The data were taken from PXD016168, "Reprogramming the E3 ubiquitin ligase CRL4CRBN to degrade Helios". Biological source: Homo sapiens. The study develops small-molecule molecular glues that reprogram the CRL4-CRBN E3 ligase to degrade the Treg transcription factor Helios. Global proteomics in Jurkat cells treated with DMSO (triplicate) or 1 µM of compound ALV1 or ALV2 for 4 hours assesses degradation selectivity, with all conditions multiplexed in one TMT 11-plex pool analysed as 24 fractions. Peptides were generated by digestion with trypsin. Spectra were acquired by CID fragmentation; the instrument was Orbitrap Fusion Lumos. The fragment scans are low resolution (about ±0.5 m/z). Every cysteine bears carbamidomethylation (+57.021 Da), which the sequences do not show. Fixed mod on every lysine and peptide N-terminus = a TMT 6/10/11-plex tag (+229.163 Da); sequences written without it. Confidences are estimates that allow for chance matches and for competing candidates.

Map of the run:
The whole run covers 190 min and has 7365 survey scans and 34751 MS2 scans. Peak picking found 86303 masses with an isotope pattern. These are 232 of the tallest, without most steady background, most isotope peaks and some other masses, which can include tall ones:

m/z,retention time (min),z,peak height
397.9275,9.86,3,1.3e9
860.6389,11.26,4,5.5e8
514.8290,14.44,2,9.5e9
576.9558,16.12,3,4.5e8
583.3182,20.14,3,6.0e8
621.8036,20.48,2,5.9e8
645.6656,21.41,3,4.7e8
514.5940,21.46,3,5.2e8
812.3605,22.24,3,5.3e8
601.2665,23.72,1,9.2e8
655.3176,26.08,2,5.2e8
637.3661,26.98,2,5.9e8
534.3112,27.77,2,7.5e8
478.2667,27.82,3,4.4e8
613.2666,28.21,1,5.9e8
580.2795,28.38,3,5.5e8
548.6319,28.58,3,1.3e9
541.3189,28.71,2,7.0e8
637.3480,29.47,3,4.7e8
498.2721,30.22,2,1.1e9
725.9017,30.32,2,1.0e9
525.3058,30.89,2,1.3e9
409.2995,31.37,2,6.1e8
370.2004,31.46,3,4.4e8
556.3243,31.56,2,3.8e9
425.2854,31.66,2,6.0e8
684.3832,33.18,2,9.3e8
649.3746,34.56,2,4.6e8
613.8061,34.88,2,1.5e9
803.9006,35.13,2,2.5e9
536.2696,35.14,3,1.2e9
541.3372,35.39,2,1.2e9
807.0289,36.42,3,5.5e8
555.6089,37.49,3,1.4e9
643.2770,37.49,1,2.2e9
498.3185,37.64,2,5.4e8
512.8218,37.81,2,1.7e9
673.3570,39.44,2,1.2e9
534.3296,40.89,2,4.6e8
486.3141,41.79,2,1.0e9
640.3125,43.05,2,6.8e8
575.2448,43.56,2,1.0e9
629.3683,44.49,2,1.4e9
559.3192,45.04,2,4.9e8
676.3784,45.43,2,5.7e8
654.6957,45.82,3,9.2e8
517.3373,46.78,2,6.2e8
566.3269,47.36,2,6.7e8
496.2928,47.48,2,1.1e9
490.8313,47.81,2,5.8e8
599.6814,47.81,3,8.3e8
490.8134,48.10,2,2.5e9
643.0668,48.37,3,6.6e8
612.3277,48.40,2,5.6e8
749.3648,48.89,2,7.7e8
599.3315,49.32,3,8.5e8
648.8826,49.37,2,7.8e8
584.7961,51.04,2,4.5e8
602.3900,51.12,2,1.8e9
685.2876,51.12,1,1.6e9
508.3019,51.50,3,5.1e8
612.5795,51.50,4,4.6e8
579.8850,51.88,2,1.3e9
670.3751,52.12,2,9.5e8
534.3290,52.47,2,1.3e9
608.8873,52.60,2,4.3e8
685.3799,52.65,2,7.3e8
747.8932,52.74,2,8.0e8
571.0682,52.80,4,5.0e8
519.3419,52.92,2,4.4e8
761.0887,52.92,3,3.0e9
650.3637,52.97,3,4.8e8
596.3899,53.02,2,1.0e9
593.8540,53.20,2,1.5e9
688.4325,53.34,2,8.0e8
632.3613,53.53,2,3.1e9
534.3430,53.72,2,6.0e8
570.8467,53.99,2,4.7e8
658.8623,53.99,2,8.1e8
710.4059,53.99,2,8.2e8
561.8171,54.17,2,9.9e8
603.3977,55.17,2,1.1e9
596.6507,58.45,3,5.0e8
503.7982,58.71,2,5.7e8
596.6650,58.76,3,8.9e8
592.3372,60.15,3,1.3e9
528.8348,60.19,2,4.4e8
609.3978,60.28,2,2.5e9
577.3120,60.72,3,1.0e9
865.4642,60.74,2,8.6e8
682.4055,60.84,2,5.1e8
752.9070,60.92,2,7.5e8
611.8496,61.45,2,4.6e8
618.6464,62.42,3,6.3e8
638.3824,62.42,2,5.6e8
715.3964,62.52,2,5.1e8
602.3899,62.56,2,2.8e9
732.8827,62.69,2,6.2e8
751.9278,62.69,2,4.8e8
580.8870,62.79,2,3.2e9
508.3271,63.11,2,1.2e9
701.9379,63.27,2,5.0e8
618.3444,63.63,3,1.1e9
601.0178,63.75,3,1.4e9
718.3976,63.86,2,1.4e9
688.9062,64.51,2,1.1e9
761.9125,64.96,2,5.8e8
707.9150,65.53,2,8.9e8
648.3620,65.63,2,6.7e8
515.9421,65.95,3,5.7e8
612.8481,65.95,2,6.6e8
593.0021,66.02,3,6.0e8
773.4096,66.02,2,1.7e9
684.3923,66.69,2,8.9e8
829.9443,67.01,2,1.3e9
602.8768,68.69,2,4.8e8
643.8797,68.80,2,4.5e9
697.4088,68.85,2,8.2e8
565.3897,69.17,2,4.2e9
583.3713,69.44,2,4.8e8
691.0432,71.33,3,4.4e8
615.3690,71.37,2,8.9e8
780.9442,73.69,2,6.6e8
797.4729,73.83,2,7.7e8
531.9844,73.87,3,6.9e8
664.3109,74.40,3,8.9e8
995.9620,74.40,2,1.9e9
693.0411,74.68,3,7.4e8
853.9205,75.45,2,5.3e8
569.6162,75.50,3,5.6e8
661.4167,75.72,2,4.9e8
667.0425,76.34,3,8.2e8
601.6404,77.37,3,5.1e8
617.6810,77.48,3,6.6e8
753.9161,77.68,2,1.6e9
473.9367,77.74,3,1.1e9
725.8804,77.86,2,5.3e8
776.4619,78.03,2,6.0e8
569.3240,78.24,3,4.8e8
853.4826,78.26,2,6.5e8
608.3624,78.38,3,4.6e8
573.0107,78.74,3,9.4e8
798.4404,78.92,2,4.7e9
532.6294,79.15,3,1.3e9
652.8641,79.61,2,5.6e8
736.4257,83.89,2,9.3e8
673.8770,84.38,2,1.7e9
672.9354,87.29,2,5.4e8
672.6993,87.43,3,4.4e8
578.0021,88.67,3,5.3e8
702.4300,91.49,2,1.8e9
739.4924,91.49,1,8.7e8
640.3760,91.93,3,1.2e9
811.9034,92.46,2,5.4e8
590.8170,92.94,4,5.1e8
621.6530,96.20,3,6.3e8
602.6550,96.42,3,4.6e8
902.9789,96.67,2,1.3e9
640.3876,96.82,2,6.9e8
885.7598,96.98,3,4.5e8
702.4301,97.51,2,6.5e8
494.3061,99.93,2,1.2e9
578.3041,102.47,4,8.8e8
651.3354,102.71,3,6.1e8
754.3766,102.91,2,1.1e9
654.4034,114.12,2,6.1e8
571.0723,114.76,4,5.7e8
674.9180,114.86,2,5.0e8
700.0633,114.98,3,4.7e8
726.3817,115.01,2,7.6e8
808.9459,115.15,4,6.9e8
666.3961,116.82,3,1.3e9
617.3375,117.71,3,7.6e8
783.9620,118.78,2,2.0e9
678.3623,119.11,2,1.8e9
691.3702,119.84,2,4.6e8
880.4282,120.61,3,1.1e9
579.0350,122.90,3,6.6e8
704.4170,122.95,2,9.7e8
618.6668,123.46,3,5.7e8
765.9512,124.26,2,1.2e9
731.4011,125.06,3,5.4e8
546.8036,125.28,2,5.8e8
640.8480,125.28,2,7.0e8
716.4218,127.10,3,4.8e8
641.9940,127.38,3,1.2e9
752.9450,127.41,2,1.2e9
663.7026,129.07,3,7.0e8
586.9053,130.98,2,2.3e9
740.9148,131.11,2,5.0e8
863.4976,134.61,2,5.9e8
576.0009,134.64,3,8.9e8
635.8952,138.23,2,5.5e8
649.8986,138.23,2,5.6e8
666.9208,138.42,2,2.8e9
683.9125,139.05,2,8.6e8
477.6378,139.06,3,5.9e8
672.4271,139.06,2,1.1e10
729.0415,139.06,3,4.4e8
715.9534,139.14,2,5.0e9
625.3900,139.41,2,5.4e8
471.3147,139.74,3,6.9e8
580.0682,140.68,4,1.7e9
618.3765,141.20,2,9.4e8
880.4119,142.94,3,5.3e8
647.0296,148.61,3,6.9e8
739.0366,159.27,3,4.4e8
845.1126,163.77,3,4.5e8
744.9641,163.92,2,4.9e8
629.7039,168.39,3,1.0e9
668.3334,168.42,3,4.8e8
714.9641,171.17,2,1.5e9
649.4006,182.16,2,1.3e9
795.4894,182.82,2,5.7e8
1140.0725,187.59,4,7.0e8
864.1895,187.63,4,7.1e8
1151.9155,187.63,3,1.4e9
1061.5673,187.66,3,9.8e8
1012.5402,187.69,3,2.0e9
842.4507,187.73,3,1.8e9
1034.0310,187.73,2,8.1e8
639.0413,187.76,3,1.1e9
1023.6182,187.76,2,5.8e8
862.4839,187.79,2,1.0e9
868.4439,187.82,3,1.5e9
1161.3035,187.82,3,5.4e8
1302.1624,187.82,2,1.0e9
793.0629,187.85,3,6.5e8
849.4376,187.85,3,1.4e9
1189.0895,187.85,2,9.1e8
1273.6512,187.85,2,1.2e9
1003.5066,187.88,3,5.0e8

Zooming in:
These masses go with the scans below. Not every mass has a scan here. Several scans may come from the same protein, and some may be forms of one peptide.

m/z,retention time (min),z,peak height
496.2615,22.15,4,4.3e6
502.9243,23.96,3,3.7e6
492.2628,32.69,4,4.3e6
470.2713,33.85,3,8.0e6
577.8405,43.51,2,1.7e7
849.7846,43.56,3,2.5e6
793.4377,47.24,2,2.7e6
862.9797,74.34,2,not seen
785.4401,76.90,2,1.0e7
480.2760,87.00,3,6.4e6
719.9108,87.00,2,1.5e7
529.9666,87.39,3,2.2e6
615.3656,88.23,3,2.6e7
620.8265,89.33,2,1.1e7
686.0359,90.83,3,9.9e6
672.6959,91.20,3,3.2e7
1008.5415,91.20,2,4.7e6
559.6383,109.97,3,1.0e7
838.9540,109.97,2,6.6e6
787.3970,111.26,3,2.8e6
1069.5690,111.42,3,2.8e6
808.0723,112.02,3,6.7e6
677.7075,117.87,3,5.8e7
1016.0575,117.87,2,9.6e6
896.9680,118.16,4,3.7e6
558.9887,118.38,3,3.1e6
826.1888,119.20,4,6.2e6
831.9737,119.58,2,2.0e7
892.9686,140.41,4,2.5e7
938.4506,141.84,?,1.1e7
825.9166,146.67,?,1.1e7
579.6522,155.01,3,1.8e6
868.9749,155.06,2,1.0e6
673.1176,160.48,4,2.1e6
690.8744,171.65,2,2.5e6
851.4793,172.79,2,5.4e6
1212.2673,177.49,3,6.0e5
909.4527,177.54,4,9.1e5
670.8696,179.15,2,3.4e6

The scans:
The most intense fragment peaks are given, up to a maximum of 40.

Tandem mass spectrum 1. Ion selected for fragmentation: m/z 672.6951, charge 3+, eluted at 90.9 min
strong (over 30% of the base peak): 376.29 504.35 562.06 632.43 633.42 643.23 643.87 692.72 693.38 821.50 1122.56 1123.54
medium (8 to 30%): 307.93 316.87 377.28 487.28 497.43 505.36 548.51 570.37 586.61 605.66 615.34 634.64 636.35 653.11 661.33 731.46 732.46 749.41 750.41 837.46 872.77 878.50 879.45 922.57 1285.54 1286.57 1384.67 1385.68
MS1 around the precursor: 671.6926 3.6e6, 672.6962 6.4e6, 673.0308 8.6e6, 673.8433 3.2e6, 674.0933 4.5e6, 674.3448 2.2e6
Proposed peptide: TYAAIEDEYVQQK
Probability: 0.99
Lower-ranked matches: none in contention
Peak labels:
mz,ion
316.87,y3++
376.29,y1
377.28,y1 isotope
487.28,y2-NH3
497.43,b7++
504.35,y2
505.36,y2 isotope
562.06,b8++
615.34,y3-NH3
632.43,y3
633.42,y3 isotope
636.35,b4
643.23,b9++
692.72,b10++
731.46,y4
732.46,y4 isotope
749.41,b5
878.50,b6
879.45,b6 isotope
1122.56,b8
1285.54,b9
1384.67,b10

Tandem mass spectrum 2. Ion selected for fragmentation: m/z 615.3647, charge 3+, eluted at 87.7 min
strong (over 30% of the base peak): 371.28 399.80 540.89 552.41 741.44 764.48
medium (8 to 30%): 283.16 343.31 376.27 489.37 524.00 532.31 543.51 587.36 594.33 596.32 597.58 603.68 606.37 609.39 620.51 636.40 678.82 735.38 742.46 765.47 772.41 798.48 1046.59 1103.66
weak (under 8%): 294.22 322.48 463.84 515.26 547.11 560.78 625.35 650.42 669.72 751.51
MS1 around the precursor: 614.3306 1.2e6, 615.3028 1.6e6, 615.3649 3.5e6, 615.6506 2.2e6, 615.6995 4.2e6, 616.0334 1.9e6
Proposed peptide: IPPLNPGQGPGPNK
Probability: 0.99
Lower-ranked matches: none in contention
Peak labels:
mz,ion
294.22,y3++
343.31,b1
371.28,y5++
376.27,y1
399.80,y6++
463.84,y7++
524.00,b8++
540.89,y9++
543.51,b9-H2O++
552.41,b9++
587.36,y3
609.39,parent-H2O+++
620.51,b11-H2O++
650.42,b4
735.38,b13++
741.44,y5
742.46,y5 isotope
751.51,y13++
764.48,b5
765.47,b5 isotope
798.48,y6
1046.59,b8
1103.66,b9

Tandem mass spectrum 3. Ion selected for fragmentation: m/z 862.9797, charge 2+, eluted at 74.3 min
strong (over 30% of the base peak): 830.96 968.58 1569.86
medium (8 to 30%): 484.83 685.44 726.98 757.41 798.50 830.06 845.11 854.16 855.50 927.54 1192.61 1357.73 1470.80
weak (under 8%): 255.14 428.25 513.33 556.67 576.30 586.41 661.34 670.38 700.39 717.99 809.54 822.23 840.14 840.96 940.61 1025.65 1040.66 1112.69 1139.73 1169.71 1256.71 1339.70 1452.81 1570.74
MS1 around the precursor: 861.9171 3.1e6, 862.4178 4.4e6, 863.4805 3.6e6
Proposed peptide: NNQVLGIGSGSTIVH
Probability: 0.99
Lower-ranked matches: none in contention
Peak labels:
mz,ion
255.14,y2
586.41,b3
685.44,b4
700.39,y7
757.41,y8
798.50,b5
854.16,parent-H2O++
855.50,b6
927.54,y10
940.61,a7
968.58,b7
1025.65,b8
1040.66,y11
1112.69,b9
1139.73,y12
1169.71,b10
1256.71,b11
1339.70,b12-H2O
1357.73,b12
1452.81,b13-H2O
1470.80,b13
1569.86,b14
1570.74,b14 isotope

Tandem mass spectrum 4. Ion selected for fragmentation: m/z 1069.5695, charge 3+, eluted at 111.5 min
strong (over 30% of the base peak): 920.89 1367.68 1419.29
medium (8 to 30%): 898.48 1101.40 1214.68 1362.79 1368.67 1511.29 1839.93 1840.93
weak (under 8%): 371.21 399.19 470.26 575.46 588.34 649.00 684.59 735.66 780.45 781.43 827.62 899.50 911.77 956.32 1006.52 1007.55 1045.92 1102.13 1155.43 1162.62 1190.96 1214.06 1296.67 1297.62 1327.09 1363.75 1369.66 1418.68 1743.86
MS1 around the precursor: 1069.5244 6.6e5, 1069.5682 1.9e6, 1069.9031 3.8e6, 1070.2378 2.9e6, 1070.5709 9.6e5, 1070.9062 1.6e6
Proposed peptide: ESAAPAAAPTAEAPPPSVVTRPEPQALPSPA
Probability: 0.90
Lower-ranked matches: none in contention
Peak labels:
mz,ion
371.21,y4
588.34,b4
649.00,b12++
780.45,y8
781.43,y8 isotope
827.62,b7
898.48,b8
899.50,b8 isotope
920.89,y18++
956.32,y19++
1006.52,y10
1101.40,b21++
1155.43,y23++
1162.62,y11
1214.06,b23++
1296.67,b12
1297.62,b12 isotope
1362.79,y13
1363.75,y13 isotope
1367.68,b13
1368.67,b13 isotope
1418.68,b27++
1511.29,b29++
1839.93,y18

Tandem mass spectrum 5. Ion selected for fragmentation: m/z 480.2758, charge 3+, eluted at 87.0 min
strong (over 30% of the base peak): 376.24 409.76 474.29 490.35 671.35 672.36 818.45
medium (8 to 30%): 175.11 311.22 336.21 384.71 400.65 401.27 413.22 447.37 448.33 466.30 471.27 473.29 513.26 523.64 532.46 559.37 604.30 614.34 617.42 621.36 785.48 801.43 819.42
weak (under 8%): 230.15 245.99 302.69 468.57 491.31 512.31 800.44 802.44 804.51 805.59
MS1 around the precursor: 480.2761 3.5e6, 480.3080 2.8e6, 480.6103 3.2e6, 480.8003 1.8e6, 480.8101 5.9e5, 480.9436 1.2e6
Proposed peptide: SPSIGFMNK
Probability: 0.99
Lower-ranked matches: none in contention
Peak labels:
mz,ion
311.22,y3++
336.21,b5++
376.24,y1
384.71,y4++
409.76,b6++
413.22,y5++
466.30,b7-H2O++
473.29,a3 or y2-NH3
474.29,parent-H2O+++
490.35,y2
491.31,y2 isotope
513.26,y7++
532.46,b8++
604.30,y3-NH3
614.34,b4
621.36,y3
671.35,b5
800.44,b6-H2O
818.45,b6
819.42,b6 isotope

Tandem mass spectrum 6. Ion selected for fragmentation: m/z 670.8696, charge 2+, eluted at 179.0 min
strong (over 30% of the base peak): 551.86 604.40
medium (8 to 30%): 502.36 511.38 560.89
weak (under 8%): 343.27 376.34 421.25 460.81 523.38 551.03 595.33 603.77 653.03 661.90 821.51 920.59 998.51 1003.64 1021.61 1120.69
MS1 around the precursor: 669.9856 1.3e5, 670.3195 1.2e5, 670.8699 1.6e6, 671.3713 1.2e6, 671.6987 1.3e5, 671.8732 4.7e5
Proposed peptide: IPAYFVTVSD
Probability: 0.99
Lower-ranked matches: none in contention
Peak labels:
mz,ion
343.27,b1
421.25,y4
502.36,y5-H2O
511.38,b3
661.90,parent-H2O++
821.51,b5
920.59,b6
998.51,y9
1003.64,b7-H2O
1021.61,b7
1120.69,b8

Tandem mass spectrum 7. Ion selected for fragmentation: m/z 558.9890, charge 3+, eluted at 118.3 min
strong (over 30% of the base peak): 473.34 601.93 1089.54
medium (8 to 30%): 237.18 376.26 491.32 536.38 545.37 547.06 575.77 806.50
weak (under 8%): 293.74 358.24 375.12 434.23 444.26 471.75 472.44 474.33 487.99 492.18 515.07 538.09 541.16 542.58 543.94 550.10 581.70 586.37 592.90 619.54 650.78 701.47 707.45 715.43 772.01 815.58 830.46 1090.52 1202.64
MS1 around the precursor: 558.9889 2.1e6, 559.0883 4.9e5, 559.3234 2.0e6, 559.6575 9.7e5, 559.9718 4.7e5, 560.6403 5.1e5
Proposed peptide: IQMIN[+0.9840]GSDLPK
Probability: 0.98
Lower-ranked matches: none in contention
Peak labels:
mz,ion
237.18,y2++
293.74,y3++
376.26,y1
444.26,b6++
471.75,y7-H2O++
473.34,y2
474.33,y2 isotope
487.99,b7++
536.38,b8-H2O++
545.37,b8++
586.37,y3
592.90,b9-H2O++
601.93,b9++
701.47,y4
715.43,b4
830.46,b5
1089.54,b8
1090.52,b8 isotope
1202.64,b9

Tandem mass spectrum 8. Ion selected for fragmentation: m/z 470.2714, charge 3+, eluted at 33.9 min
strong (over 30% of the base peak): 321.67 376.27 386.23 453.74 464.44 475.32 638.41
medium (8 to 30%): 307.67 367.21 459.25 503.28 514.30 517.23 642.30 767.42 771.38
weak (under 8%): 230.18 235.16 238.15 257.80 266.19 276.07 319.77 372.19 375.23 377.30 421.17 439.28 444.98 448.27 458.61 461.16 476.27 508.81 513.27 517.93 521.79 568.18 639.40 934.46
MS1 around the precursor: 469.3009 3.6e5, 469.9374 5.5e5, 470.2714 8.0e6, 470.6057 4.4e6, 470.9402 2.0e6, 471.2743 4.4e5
Proposed peptide: HFQEYVK
Probability: 0.99
Lower-ranked matches: none in contention
Peak labels:
mz,ion
238.15,y2++
257.80,b2++
319.77,y3++
321.67,b3++
367.21,b1
375.23,y4-H2O++
376.27,y1
386.23,b4++
439.28,y5-H2O++
448.27,y5++
464.44,parent-H2O+++
475.32,y2
476.27,y2 isotope
514.30,b2
517.23,b6++
521.79,y6++
638.41,y3
639.40,y3 isotope
642.30,b3
767.42,y4
771.38,b4
934.46,b5

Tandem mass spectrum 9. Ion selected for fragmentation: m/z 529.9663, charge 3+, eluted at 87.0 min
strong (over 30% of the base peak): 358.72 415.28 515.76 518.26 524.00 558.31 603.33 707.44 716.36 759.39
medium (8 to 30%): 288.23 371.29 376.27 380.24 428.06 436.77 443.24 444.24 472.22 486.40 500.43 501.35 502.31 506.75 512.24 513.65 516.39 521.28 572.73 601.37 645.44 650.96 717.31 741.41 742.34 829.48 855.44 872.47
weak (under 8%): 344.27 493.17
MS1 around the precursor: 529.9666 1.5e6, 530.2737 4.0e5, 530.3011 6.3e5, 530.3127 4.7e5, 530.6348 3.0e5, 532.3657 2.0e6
Proposed peptide: AACALLNSGGGVIR
Probability: 0.99
Lower-ranked matches: none in contention
Peak labels:
mz,ion
288.23,y2
344.27,a2
358.72,b5++
380.24,y8++
415.28,b6++
436.77,y9++
472.22,b7++
493.17,y10++
501.35,y5
506.75,b8-H2O++
515.76,b8++
524.00,parent-H2O+++
558.31,y6
572.73,b10++
601.37,b11++
603.33,b4
645.44,y7
650.96,b12++
707.44,b13++
716.36,b5
717.31,b5 isotope
741.41,y8-H2O
742.34,y8-NH3
759.39,y8
829.48,b6
855.44,y9-NH3
872.47,y9

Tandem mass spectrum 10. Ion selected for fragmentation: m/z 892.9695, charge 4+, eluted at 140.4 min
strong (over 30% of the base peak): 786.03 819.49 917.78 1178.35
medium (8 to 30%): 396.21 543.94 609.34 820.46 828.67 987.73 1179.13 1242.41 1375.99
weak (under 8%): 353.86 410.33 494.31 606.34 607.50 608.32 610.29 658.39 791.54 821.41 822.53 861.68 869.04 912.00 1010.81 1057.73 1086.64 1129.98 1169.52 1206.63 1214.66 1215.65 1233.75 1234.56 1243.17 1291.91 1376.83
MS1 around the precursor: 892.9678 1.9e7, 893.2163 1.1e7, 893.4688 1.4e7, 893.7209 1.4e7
Proposed peptide: GPPQPLPAVQPSGPINMEETRPEGSYFSK
Probability: 0.90
Lower-ranked matches: none in contention
Peak labels:
mz,ion
543.94,b9++
609.34,b4
786.03,y19+++
791.54,a6
819.49,b6
820.46,b6 isotope
828.67,y20+++
917.78,y23+++
987.73,y25+++ or b8
1057.73,y16++
1086.64,b9
1178.35,y19++
1214.66,b10
1215.65,b10 isotope
1242.41,y20++
1291.91,y21++
1375.99,y23++

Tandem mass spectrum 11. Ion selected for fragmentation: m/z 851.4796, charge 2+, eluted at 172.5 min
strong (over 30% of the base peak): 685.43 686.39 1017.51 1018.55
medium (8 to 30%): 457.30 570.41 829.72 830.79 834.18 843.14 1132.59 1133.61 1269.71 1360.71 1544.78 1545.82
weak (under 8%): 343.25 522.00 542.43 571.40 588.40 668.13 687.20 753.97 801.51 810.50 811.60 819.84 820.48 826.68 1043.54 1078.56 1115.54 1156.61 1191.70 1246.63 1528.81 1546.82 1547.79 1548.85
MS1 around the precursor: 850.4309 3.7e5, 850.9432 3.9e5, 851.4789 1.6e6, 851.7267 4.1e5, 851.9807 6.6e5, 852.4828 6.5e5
Proposed peptide: LNLN[+0.9840]GNWLLTASR
Probability: 0.45
Lower-ranked matches: anything else (confidence 0.55)
Peak labels:
mz,ion
343.25,b1
457.30,b2
542.43,a3
570.41,b3
685.43,b4
686.39,b4 isotope
1017.51,y9
1115.54,y10-NH3
1132.59,y10

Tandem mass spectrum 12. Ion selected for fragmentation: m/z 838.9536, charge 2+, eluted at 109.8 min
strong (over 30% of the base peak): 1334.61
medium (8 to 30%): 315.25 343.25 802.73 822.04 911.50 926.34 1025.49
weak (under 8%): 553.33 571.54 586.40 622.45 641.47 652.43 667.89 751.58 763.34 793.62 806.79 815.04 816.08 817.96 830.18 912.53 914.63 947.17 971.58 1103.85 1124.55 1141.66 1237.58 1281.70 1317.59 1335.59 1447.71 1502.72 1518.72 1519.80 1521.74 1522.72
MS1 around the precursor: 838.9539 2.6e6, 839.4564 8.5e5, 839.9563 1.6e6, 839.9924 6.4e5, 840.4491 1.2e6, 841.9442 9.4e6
Proposed peptide: IPLVVYGCQNER
Probability: 0.99
Lower-ranked matches: none in contention
Peak labels:
mz,ion
315.25,a1
343.25,b1
553.33,b3
652.43,b4
667.89,y11++
751.58,b5
763.34,y6
830.18,parent-H2O++
914.63,b6
926.34,y7
971.58,b7
1025.49,y8
1124.55,y9
1334.61,y11
1335.59,y11 isotope
1502.72,b11

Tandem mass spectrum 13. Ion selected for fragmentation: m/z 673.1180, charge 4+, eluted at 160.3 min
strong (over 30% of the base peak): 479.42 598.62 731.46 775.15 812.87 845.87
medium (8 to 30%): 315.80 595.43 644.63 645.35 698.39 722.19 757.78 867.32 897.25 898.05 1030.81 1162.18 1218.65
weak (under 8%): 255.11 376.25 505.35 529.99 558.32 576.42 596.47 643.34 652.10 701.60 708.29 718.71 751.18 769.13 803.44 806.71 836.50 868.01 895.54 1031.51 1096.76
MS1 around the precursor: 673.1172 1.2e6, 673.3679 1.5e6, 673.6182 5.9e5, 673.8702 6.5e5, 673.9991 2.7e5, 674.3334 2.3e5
Proposed peptide: REDIVDTMVFKPSDVMLVH
Probability: 0.99
Lower-ranked matches: none in contention
Peak labels:
mz,ion
255.11,y2
315.80,b3++
479.42,b6++
529.99,b7++
595.43,b8++
598.62,b11+++ or y5
644.63,b9++
698.39,b14+++
701.60,y10++
718.71,b10++
731.46,b15+++
751.18,y11++
775.15,b16+++
812.87,b17+++
845.87,b18+++
867.32,y13++
897.25,b11++ or y8
1030.81,y16++
1218.65,b17++

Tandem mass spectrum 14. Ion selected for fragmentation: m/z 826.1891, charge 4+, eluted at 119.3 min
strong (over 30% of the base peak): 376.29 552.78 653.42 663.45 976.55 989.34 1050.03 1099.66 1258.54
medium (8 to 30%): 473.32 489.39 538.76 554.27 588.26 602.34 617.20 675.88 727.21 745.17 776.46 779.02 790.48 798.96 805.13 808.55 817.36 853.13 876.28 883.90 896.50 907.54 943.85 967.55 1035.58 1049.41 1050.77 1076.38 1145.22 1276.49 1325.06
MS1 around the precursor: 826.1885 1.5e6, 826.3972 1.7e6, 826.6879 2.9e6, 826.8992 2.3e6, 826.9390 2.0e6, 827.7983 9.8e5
Proposed peptide: PVQVPCGHVFCSACLQECLKPK
Probability: 0.99
Lower-ranked matches: none in contention
Peak labels:
mz,ion
376.29,y1
473.32,y2
552.78,b8++
554.27,b3
602.34,b9++
653.42,b4
675.88,b10++
790.48,b12-H2O++
853.13,y10++
883.90,y18+++
896.50,y11++
943.85,b20+++ or y4
967.55,b7
976.55,y12++
1035.58,b16++
1050.03,y13++
1099.66,y14++
1276.49,y17++
1325.06,y18++

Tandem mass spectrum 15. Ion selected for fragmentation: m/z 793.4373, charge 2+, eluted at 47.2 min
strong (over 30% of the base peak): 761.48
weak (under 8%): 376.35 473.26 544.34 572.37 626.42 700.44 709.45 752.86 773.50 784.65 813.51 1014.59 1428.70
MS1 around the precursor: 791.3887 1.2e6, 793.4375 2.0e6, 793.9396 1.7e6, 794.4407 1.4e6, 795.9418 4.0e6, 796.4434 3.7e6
Proposed peptide: ENVQLM[+15.9949]SYK
Probability: 0.90
Lower-ranked matches: none in contention
Peak labels:
mz,ion
376.35,y1
473.26,b2
544.34,a3
572.37,b3
626.42,y3
700.44,b4
784.65,parent-H2O++
813.51,b5
1014.59,y6

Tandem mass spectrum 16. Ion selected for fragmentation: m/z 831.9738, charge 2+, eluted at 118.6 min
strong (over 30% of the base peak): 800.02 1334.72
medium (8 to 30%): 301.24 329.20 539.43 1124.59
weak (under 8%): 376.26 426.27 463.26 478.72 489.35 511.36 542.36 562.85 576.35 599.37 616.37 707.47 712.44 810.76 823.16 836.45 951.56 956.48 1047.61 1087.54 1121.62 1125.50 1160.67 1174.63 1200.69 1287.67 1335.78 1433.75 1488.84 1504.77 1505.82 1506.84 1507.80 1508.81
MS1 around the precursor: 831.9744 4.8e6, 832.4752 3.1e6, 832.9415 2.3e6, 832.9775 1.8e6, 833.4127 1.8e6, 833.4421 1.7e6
Proposed peptide: VPIPAPNEVLNDR
Probability: 0.99
Lower-ranked matches: none in contention
Peak labels:
mz,ion
301.24,a1
329.20,b1
426.27,b2
478.72,y8++
511.36,a3
539.43,b3
562.85,y10++
599.37,y5-NH3
616.37,y5
707.47,b5
823.16,parent-H2O++
956.48,y8
1047.61,b8
1124.59,y10
1125.50,y10 isotope
1334.72,y12
1335.78,y12 isotope
1488.84,b12

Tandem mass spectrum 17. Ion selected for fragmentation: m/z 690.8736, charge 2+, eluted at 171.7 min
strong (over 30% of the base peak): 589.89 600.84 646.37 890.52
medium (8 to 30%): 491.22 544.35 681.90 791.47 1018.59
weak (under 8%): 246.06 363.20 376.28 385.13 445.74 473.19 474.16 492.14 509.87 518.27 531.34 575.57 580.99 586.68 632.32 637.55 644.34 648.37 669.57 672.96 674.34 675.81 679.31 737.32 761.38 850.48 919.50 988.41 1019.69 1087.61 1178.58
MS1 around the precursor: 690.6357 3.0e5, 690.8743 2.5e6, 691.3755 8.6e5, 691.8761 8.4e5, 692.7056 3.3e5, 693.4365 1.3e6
Proposed peptide: ATELFVQCLA
Probability: 0.99
Lower-ranked matches: none in contention
Peak labels:
mz,ion
363.20,y3
473.19,y4-H2O
491.22,y4
492.14,y4 isotope
644.34,b4
681.90,parent-H2O++
737.32,y6
791.47,b5
850.48,y7
890.52,b6
1018.59,b7
1019.69,b7 isotope
1178.58,b8

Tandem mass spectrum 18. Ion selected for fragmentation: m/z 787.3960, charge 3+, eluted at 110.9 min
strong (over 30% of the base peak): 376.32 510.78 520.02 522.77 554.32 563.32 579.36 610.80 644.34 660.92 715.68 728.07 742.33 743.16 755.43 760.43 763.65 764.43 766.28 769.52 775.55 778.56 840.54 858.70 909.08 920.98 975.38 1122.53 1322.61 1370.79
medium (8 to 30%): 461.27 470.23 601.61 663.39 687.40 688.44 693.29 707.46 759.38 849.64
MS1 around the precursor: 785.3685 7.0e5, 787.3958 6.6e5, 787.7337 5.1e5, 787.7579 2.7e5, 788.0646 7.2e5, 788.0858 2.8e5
Proposed peptide: EAVDGHTVSIFSQSFYTSR
Probability: 0.90
Lower-ranked matches: none in contention
Peak labels:
mz,ion
461.27,b7-H2O++
470.23,b7++
520.02,b8++
554.32,y14+++ or b9-H2O++
563.32,b9++
644.34,b4
693.29,b11++
728.07,b12-H2O++
760.43,y6
975.38,y8
1122.53,y9
1322.61,y11

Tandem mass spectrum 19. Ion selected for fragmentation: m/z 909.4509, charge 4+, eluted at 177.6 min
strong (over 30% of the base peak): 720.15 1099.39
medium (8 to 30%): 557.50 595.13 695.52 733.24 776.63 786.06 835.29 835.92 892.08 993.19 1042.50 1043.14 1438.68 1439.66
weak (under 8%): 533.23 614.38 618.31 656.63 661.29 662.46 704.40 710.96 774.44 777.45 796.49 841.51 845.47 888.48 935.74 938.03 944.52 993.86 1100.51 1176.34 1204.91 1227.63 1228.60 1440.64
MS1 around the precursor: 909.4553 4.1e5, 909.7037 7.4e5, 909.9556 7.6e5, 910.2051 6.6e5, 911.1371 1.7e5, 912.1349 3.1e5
Proposed peptide: DNPHFENGETSIVISDVLPGGPADGLLQENDR
Probability: 0.90
Lower-ranked matches: none in contention
Peak labels:
mz,ion
533.23,y4
614.38,y11++
661.29,y5
662.46,y5 isotope
720.15,y14++
774.44,y6
776.63,y15++
786.06,b12++
835.29,b13++
892.08,b14++
935.74,b15++
944.52,y8
993.19,b16++
1042.50,b17++ or y9-NH3
1099.39,b18++
1176.34,b20++
1204.91,b21++
1227.63,y11
1228.60,y11 isotope
1438.68,y14

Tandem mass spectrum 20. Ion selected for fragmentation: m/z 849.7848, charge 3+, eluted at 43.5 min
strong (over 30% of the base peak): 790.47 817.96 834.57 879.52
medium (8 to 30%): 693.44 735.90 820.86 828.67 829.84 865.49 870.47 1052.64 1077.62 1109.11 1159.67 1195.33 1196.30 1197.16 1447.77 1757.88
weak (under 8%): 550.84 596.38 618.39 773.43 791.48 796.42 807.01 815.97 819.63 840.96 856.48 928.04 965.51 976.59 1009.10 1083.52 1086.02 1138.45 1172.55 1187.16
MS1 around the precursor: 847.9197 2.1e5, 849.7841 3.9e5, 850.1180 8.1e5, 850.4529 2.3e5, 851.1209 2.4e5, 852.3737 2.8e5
Proposed peptide: TLSSPS[+27.9949]NRPSGETSVPPPPAVGR
Probability: 0.80
Lower-ranked matches: anything else (confidence 0.20)
Peak labels:
mz,ion
550.84,b8++
596.38,y6
618.39,b4
693.44,y7
735.90,b12++
773.43,y8-NH3
790.47,y8
791.48,y8 isotope
820.86,b14-H2O++
870.47,b15-H2O++
879.52,b15++
928.04,b16++
965.51,y19++
976.59,y10
1009.10,y20++
1052.64,y21++
1077.62,y11
1083.52,b8-NH3
1109.11,y22++ or b20++
1187.16,b22++
1447.77,y15
1757.88,b15

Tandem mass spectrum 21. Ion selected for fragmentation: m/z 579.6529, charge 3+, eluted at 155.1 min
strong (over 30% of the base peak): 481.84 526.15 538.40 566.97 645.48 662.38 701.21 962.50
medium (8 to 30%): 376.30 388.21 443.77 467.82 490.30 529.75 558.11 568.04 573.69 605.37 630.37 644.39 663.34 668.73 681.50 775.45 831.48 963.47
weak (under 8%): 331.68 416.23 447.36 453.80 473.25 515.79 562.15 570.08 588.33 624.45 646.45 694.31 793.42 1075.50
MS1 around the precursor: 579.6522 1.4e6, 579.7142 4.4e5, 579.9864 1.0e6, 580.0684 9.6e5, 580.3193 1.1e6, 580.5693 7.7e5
Proposed peptide: WTLSNMLGDNK
Probability: 0.99
Lower-ranked matches: none in contention
Peak labels:
mz,ion
331.68,y4++
376.30,y1
388.21,y5++ or a1
416.23,b1
453.80,y6++
481.84,b6++
490.30,y2
529.75,b7-H2O++ or b7-NH3++
538.40,b7++
566.97,b8++
573.69,parent-H2O+++
588.33,y3-NH3
605.37,y3
624.45,b9++
630.37,b3
644.39,y4-H2O
662.38,y4
663.34,y4 isotope
681.50,b10++
775.45,y5
831.48,b5
962.50,b6
963.47,b6 isotope
1075.50,b7

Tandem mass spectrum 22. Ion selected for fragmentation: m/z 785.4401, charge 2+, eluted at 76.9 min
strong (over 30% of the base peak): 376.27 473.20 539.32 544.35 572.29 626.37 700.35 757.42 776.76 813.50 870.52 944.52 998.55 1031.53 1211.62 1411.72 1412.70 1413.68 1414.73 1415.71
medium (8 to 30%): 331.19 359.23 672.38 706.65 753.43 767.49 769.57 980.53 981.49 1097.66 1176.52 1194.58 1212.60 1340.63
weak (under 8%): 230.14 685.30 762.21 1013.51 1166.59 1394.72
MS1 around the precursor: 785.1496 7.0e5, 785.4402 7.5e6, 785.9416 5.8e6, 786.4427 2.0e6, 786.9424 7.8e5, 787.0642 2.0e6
Relative to scan 15, this peptide measures about 15.99 Da lighter. Shared peaks include that scan's b2, b3, b4, b5, y1 and y3. Moved by the same mass: scan 15's y6 to 998.55.
Proposed peptide: ENVQLMSYK
Probability: 0.99
Lower-ranked matches: none in contention
Peak labels:
mz,ion
331.19,a1
359.23,b1
376.27,y1
473.20,b2
539.32,y2
544.35,a3
572.29,b3
626.37,y3
672.38,a4
700.35,b4
757.42,y4
776.76,parent-H2O++
813.50,b5
870.52,y5
944.52,b6
980.53,y6-H2O
981.49,y6-NH3
998.55,y6
1013.51,b7-H2O
1031.53,b7
1097.66,y7
1166.59,a8
1176.52,b8-H2O
1194.58,b8
1211.62,y8
1212.60,y8 isotope

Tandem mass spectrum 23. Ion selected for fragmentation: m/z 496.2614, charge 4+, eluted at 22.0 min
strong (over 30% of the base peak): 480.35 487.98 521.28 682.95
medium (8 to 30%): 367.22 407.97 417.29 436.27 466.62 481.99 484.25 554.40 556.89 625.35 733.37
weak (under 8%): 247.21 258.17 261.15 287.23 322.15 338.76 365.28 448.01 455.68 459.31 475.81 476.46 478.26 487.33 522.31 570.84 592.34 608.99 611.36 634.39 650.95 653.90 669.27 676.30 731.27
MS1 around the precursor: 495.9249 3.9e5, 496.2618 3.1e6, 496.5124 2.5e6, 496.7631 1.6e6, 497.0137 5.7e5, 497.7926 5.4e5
Proposed peptide: GPHPPGGLLGHGPQEM[+15.9949]R
Probability: 0.99
Lower-ranked matches: none in contention
Peak labels:
mz,ion
287.23,b1
322.15,y2
367.22,y6++ or b2-NH3
417.29,b11+++ or y12-H2O+++
487.98,y14+++
521.28,b3
522.31,b3 isotope
554.40,b15+++
556.89,b10++
625.35,b11++ or y12-H2O++
634.39,y12++
653.90,b12++
676.30,y5
682.95,y13++
733.37,y6

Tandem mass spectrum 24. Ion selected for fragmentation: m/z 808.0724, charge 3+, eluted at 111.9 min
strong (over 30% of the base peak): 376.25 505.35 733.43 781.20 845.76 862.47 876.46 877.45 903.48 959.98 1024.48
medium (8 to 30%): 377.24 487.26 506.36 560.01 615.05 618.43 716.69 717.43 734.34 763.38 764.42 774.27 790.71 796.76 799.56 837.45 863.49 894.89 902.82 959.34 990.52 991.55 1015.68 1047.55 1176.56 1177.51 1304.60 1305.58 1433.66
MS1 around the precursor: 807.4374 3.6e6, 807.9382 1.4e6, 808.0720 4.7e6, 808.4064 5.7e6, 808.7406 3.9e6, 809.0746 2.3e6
Proposed peptide: LCEMLGNEQQQEDLEK
Probability: 0.99
Lower-ranked matches: none in contention
Peak labels:
mz,ion
376.25,y1
377.24,y1 isotope
487.26,y2-H2O
505.35,y2
506.36,y2 isotope
560.01,y7++
615.05,y8-H2O++
618.43,y3
716.69,b10++
733.43,y4
734.34,y4 isotope
763.38,b4
764.42,b4 isotope
774.27,y11++
781.20,b11++
845.76,b12++
862.47,y5
863.49,y5 isotope
876.46,b5
877.45,b5 isotope
902.82,b13++
959.34,b14++
990.52,y6
991.55,y6 isotope
1047.55,b7
1176.56,b8
1304.60,b9

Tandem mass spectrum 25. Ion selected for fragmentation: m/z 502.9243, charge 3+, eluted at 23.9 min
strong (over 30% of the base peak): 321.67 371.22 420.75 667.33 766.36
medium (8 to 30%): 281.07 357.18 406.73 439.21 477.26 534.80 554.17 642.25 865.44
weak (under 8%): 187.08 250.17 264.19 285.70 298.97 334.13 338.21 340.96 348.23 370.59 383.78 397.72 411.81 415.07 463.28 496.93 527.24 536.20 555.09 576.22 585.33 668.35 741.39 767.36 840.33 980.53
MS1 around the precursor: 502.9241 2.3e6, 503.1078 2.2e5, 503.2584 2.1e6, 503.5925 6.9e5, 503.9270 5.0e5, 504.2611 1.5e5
Proposed peptide: CHDVVIDTYR
Probability: 0.99
Lower-ranked matches: none in contention
Peak labels:
mz,ion
264.19,b2++
321.67,b3++
334.13,y5++
338.21,y2
371.22,b4++
411.81,b5-H2O++
420.75,b5++
439.21,y3
477.26,b6++
496.93,parent-H2O+++
527.24,b2
534.80,b7++
554.17,y4
555.09,y4 isotope
585.33,b8++
642.25,b3
667.33,y5
668.35,y5 isotope
741.39,b4
766.36,y6
767.36,y6 isotope
840.33,b5
865.44,y7
980.53,y8

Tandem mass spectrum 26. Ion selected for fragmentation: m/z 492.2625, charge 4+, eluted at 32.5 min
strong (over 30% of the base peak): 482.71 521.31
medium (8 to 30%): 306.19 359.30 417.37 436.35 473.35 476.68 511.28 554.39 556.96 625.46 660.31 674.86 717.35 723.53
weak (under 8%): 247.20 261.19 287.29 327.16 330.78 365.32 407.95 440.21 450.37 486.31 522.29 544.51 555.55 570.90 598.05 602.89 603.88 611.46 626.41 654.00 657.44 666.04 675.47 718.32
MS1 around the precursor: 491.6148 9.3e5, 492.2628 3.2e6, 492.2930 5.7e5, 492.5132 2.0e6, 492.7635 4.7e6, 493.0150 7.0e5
Compared with scan 23, the neutral mass is about 16.00 Da lighter. Shared peaks include scan 23's b1, b3, b10++, b12++ and b15+++. Shifted by that mass, divided by the ion's charge: that scan's y2 to 306.19, y5 to 660.31, y6 to 717.35, y13++ to 674.86, y14+++ to 482.71.
Proposed peptide: GPHPPGGLLGHGPQEMR
Probability: 0.99
Lower-ranked matches: none in contention
Peak labels:
mz,ion
287.29,b1
306.19,y2
359.30,y6++
417.37,b11+++ or y3-H2O
436.35,b12+++
482.71,y14+++
521.31,b3
522.29,b3 isotope
554.39,b15+++
556.96,b10++
625.46,b11++
654.00,b12++
660.31,y5
674.86,y13++
717.35,y6
718.32,y6 isotope
723.53,y14++

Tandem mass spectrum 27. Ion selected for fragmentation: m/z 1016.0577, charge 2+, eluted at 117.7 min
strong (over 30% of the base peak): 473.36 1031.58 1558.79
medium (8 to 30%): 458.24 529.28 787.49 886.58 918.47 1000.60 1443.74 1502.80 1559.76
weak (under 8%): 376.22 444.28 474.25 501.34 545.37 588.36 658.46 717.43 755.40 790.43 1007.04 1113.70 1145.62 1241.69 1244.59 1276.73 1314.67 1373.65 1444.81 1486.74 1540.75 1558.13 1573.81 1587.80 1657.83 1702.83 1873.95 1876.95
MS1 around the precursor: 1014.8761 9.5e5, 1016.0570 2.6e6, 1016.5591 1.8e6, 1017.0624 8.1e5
Proposed peptide: VEAPEYIPISDDPK
Probability: 0.99
Lower-ranked matches: none in contention
Peak labels:
mz,ion
376.22,y1
458.24,b2
473.36,y2
474.25,y2 isotope
501.34,a3
529.28,b3
588.36,y3
755.40,b5
787.49,y12++
790.43,y5
886.58,y6-NH3
918.47,b6
1000.60,y7
1007.04,parent-H2O++
1031.58,b7
1113.70,y8
1241.69,b9
1276.73,y9
1443.74,b11
1444.81,b11 isotope
1502.80,y11
1540.75,b12-H2O
1558.79,b12
1559.76,b12 isotope
1573.81,y12
1702.83,y13

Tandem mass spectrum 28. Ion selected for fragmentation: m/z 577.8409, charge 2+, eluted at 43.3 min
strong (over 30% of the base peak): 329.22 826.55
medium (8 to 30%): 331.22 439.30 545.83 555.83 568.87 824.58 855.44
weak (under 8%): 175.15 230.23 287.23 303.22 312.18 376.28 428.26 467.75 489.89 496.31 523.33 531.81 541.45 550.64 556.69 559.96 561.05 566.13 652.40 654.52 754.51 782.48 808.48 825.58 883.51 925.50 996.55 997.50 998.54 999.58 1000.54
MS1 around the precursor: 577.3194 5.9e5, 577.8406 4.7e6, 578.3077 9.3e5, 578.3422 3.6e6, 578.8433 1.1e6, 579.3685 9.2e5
Proposed peptide: TPLLGDGPR
Probability: 0.99
Lower-ranked matches: none in contention
Peak labels:
mz,ion
175.15,y1
303.22,a1
312.18,y3-NH3
329.22,y3
331.22,b1
428.26,b2
523.33,b3-H2O
541.45,b3
568.87,parent-H2O++
654.52,b4
808.48,b6-H2O
824.58,y8
825.58,y8 isotope
826.55,b6
883.51,b7

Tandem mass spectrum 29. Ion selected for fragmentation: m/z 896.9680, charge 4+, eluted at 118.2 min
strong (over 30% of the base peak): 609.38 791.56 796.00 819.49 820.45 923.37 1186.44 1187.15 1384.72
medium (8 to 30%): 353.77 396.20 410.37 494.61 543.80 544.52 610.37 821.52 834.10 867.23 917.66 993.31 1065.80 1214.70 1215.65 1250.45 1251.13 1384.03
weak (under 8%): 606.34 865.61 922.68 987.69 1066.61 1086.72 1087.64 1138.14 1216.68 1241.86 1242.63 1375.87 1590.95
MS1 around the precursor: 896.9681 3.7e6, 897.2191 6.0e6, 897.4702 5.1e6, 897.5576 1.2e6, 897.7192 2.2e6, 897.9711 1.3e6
Compared with scan 10, this peptide measures about 15.99 Da heavier. Shared peaks include that scan's b4, b6, b9, b9++ and b10. Shifted by that mass, divided by the ion's charge: that scan's y16++ to 1065.80, y19++ to 1186.44, y20++ to 1250.45, y23++ to 1384.03.
Proposed peptide: GPPQPLPAVQPSGPINM[+15.9949]EETRPEGSYFSK
Probability: 0.90
Lower-ranked matches: none in contention
Peak labels:
mz,ion
353.77,b5++
410.37,b6++
543.80,b9++
609.38,b4
610.37,y3
819.49,b6
820.45,b6 isotope
917.66,y6
987.69,b8
1065.80,y16++
1086.72,b9
1186.44,y19++
1214.70,b10
1215.65,b10 isotope
1250.45,y20++
1384.03,y23++

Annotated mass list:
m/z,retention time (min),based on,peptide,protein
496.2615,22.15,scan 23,GPHPPGGLLGHGPQEM[+15.9949]R,WDR33
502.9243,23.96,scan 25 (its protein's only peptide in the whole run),CHDVVIDTYR,VIPAS39 (rests on one peptide)
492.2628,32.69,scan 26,GPHPPGGLLGHGPQEMR,WDR33
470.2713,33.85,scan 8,HFQEYVK,SLFN11
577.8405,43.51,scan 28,TPLLGDGPR,WDR33
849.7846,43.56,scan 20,TLSSPS[+27.9949]NRPSGETSVPPPPAVGR (uncertain),"ATXN2L, if the peptide is right"
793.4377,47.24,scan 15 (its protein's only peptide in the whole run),ENVQLM[+15.9949]SYK,SMG8 (rests on one peptide)
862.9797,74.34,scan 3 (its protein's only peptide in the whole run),NNQVLGIGSGSTIVH,RPIA (rests on one peptide)
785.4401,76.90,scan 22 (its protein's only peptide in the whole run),ENVQLMSYK,SMG8 (rests on one peptide)
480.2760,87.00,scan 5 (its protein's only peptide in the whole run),SPSIGFMNK,UBE2H (rests on one peptide)
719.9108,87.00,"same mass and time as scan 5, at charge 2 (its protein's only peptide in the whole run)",SPSIGFMNK,UBE2H (rests on one peptide)
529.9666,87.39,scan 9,AACALLNSGGGVIR,SLFN11
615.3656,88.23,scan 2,IPPLNPGQGPGPNK,WDR33
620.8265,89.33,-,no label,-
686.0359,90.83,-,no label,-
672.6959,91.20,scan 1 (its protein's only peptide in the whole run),TYAAIEDEYVQQK,APOL3 (rests on one peptide)
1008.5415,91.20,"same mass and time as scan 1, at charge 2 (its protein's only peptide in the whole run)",TYAAIEDEYVQQK,APOL3 (rests on one peptide)
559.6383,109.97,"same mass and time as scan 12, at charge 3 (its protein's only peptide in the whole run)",IPLVVYGCQNER,ADAT2 (rests on one peptide)
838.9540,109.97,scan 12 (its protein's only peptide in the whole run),IPLVVYGCQNER,ADAT2 (rests on one peptide)
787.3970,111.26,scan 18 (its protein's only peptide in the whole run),EAVDGHTVSIFSQSFYTSR,TRAF5 (rests on one peptide)
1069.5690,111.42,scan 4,ESAAPAAAPTAEAPPPSVVTRPEPQALPSPA,DDX17
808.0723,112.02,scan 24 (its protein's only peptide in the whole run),LCEMLGNEQQQEDLEK,USP37 (rests on one peptide)
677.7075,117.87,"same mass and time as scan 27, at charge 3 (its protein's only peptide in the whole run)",VEAPEYIPISDDPK,KNOP1 (rests on one peptide)
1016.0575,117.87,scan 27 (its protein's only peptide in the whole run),VEAPEYIPISDDPK,KNOP1 (rests on one peptide)
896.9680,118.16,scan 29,GPPQPLPAVQPSGPINM[+15.9949]EETRPEGSYFSK,PALM2AKAP2
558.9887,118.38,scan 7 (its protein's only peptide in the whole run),IQMIN[+0.9840]GSDLPK,LTV1 (rests on one peptide)
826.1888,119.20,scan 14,PVQVPCGHVFCSACLQECLKPK,RNF114
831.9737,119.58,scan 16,VPIPAPNEVLNDR,WDR33
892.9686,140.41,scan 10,GPPQPLPAVQPSGPINMEETRPEGSYFSK,PALM2AKAP2
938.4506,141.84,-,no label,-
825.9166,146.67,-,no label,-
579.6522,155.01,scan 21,WTLSNMLGDNK,CHMP7
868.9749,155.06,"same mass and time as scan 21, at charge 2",WTLSNMLGDNK,CHMP7
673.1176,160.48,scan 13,REDIVDTMVFKPSDVMLVH,ATXN2L
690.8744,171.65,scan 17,ATELFVQCLA,CHRAC1
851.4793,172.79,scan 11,LNLN[+0.9840]GNWLLTASR (only a guess),"WDR33, if the peptide is right"
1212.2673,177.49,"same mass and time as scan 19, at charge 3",DNPHFENGETSIVISDVLPGGPADGLLQENDR,TJP2
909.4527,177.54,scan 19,DNPHFENGETSIVISDVLPGGPADGLLQENDR,TJP2
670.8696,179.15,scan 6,IPAYFVTVSD,VARS1

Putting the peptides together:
- Scans 2, 16, 23, 26 and 28: 4 peptides of pre-mRNA 3' end processing protein WDR33 (WDR33, Q9C0J8). These scans cover residues 513-525, 812-828, 907-915 and 943-956 of its 1336 residues. Scan 11 may belong here too.
- Scans 8 and 9: 2 peptides of Schlafen family member 11 (SLFN11, Q7Z7L1). These scans cover residues 49-62 and 222-228 of its 901 residues.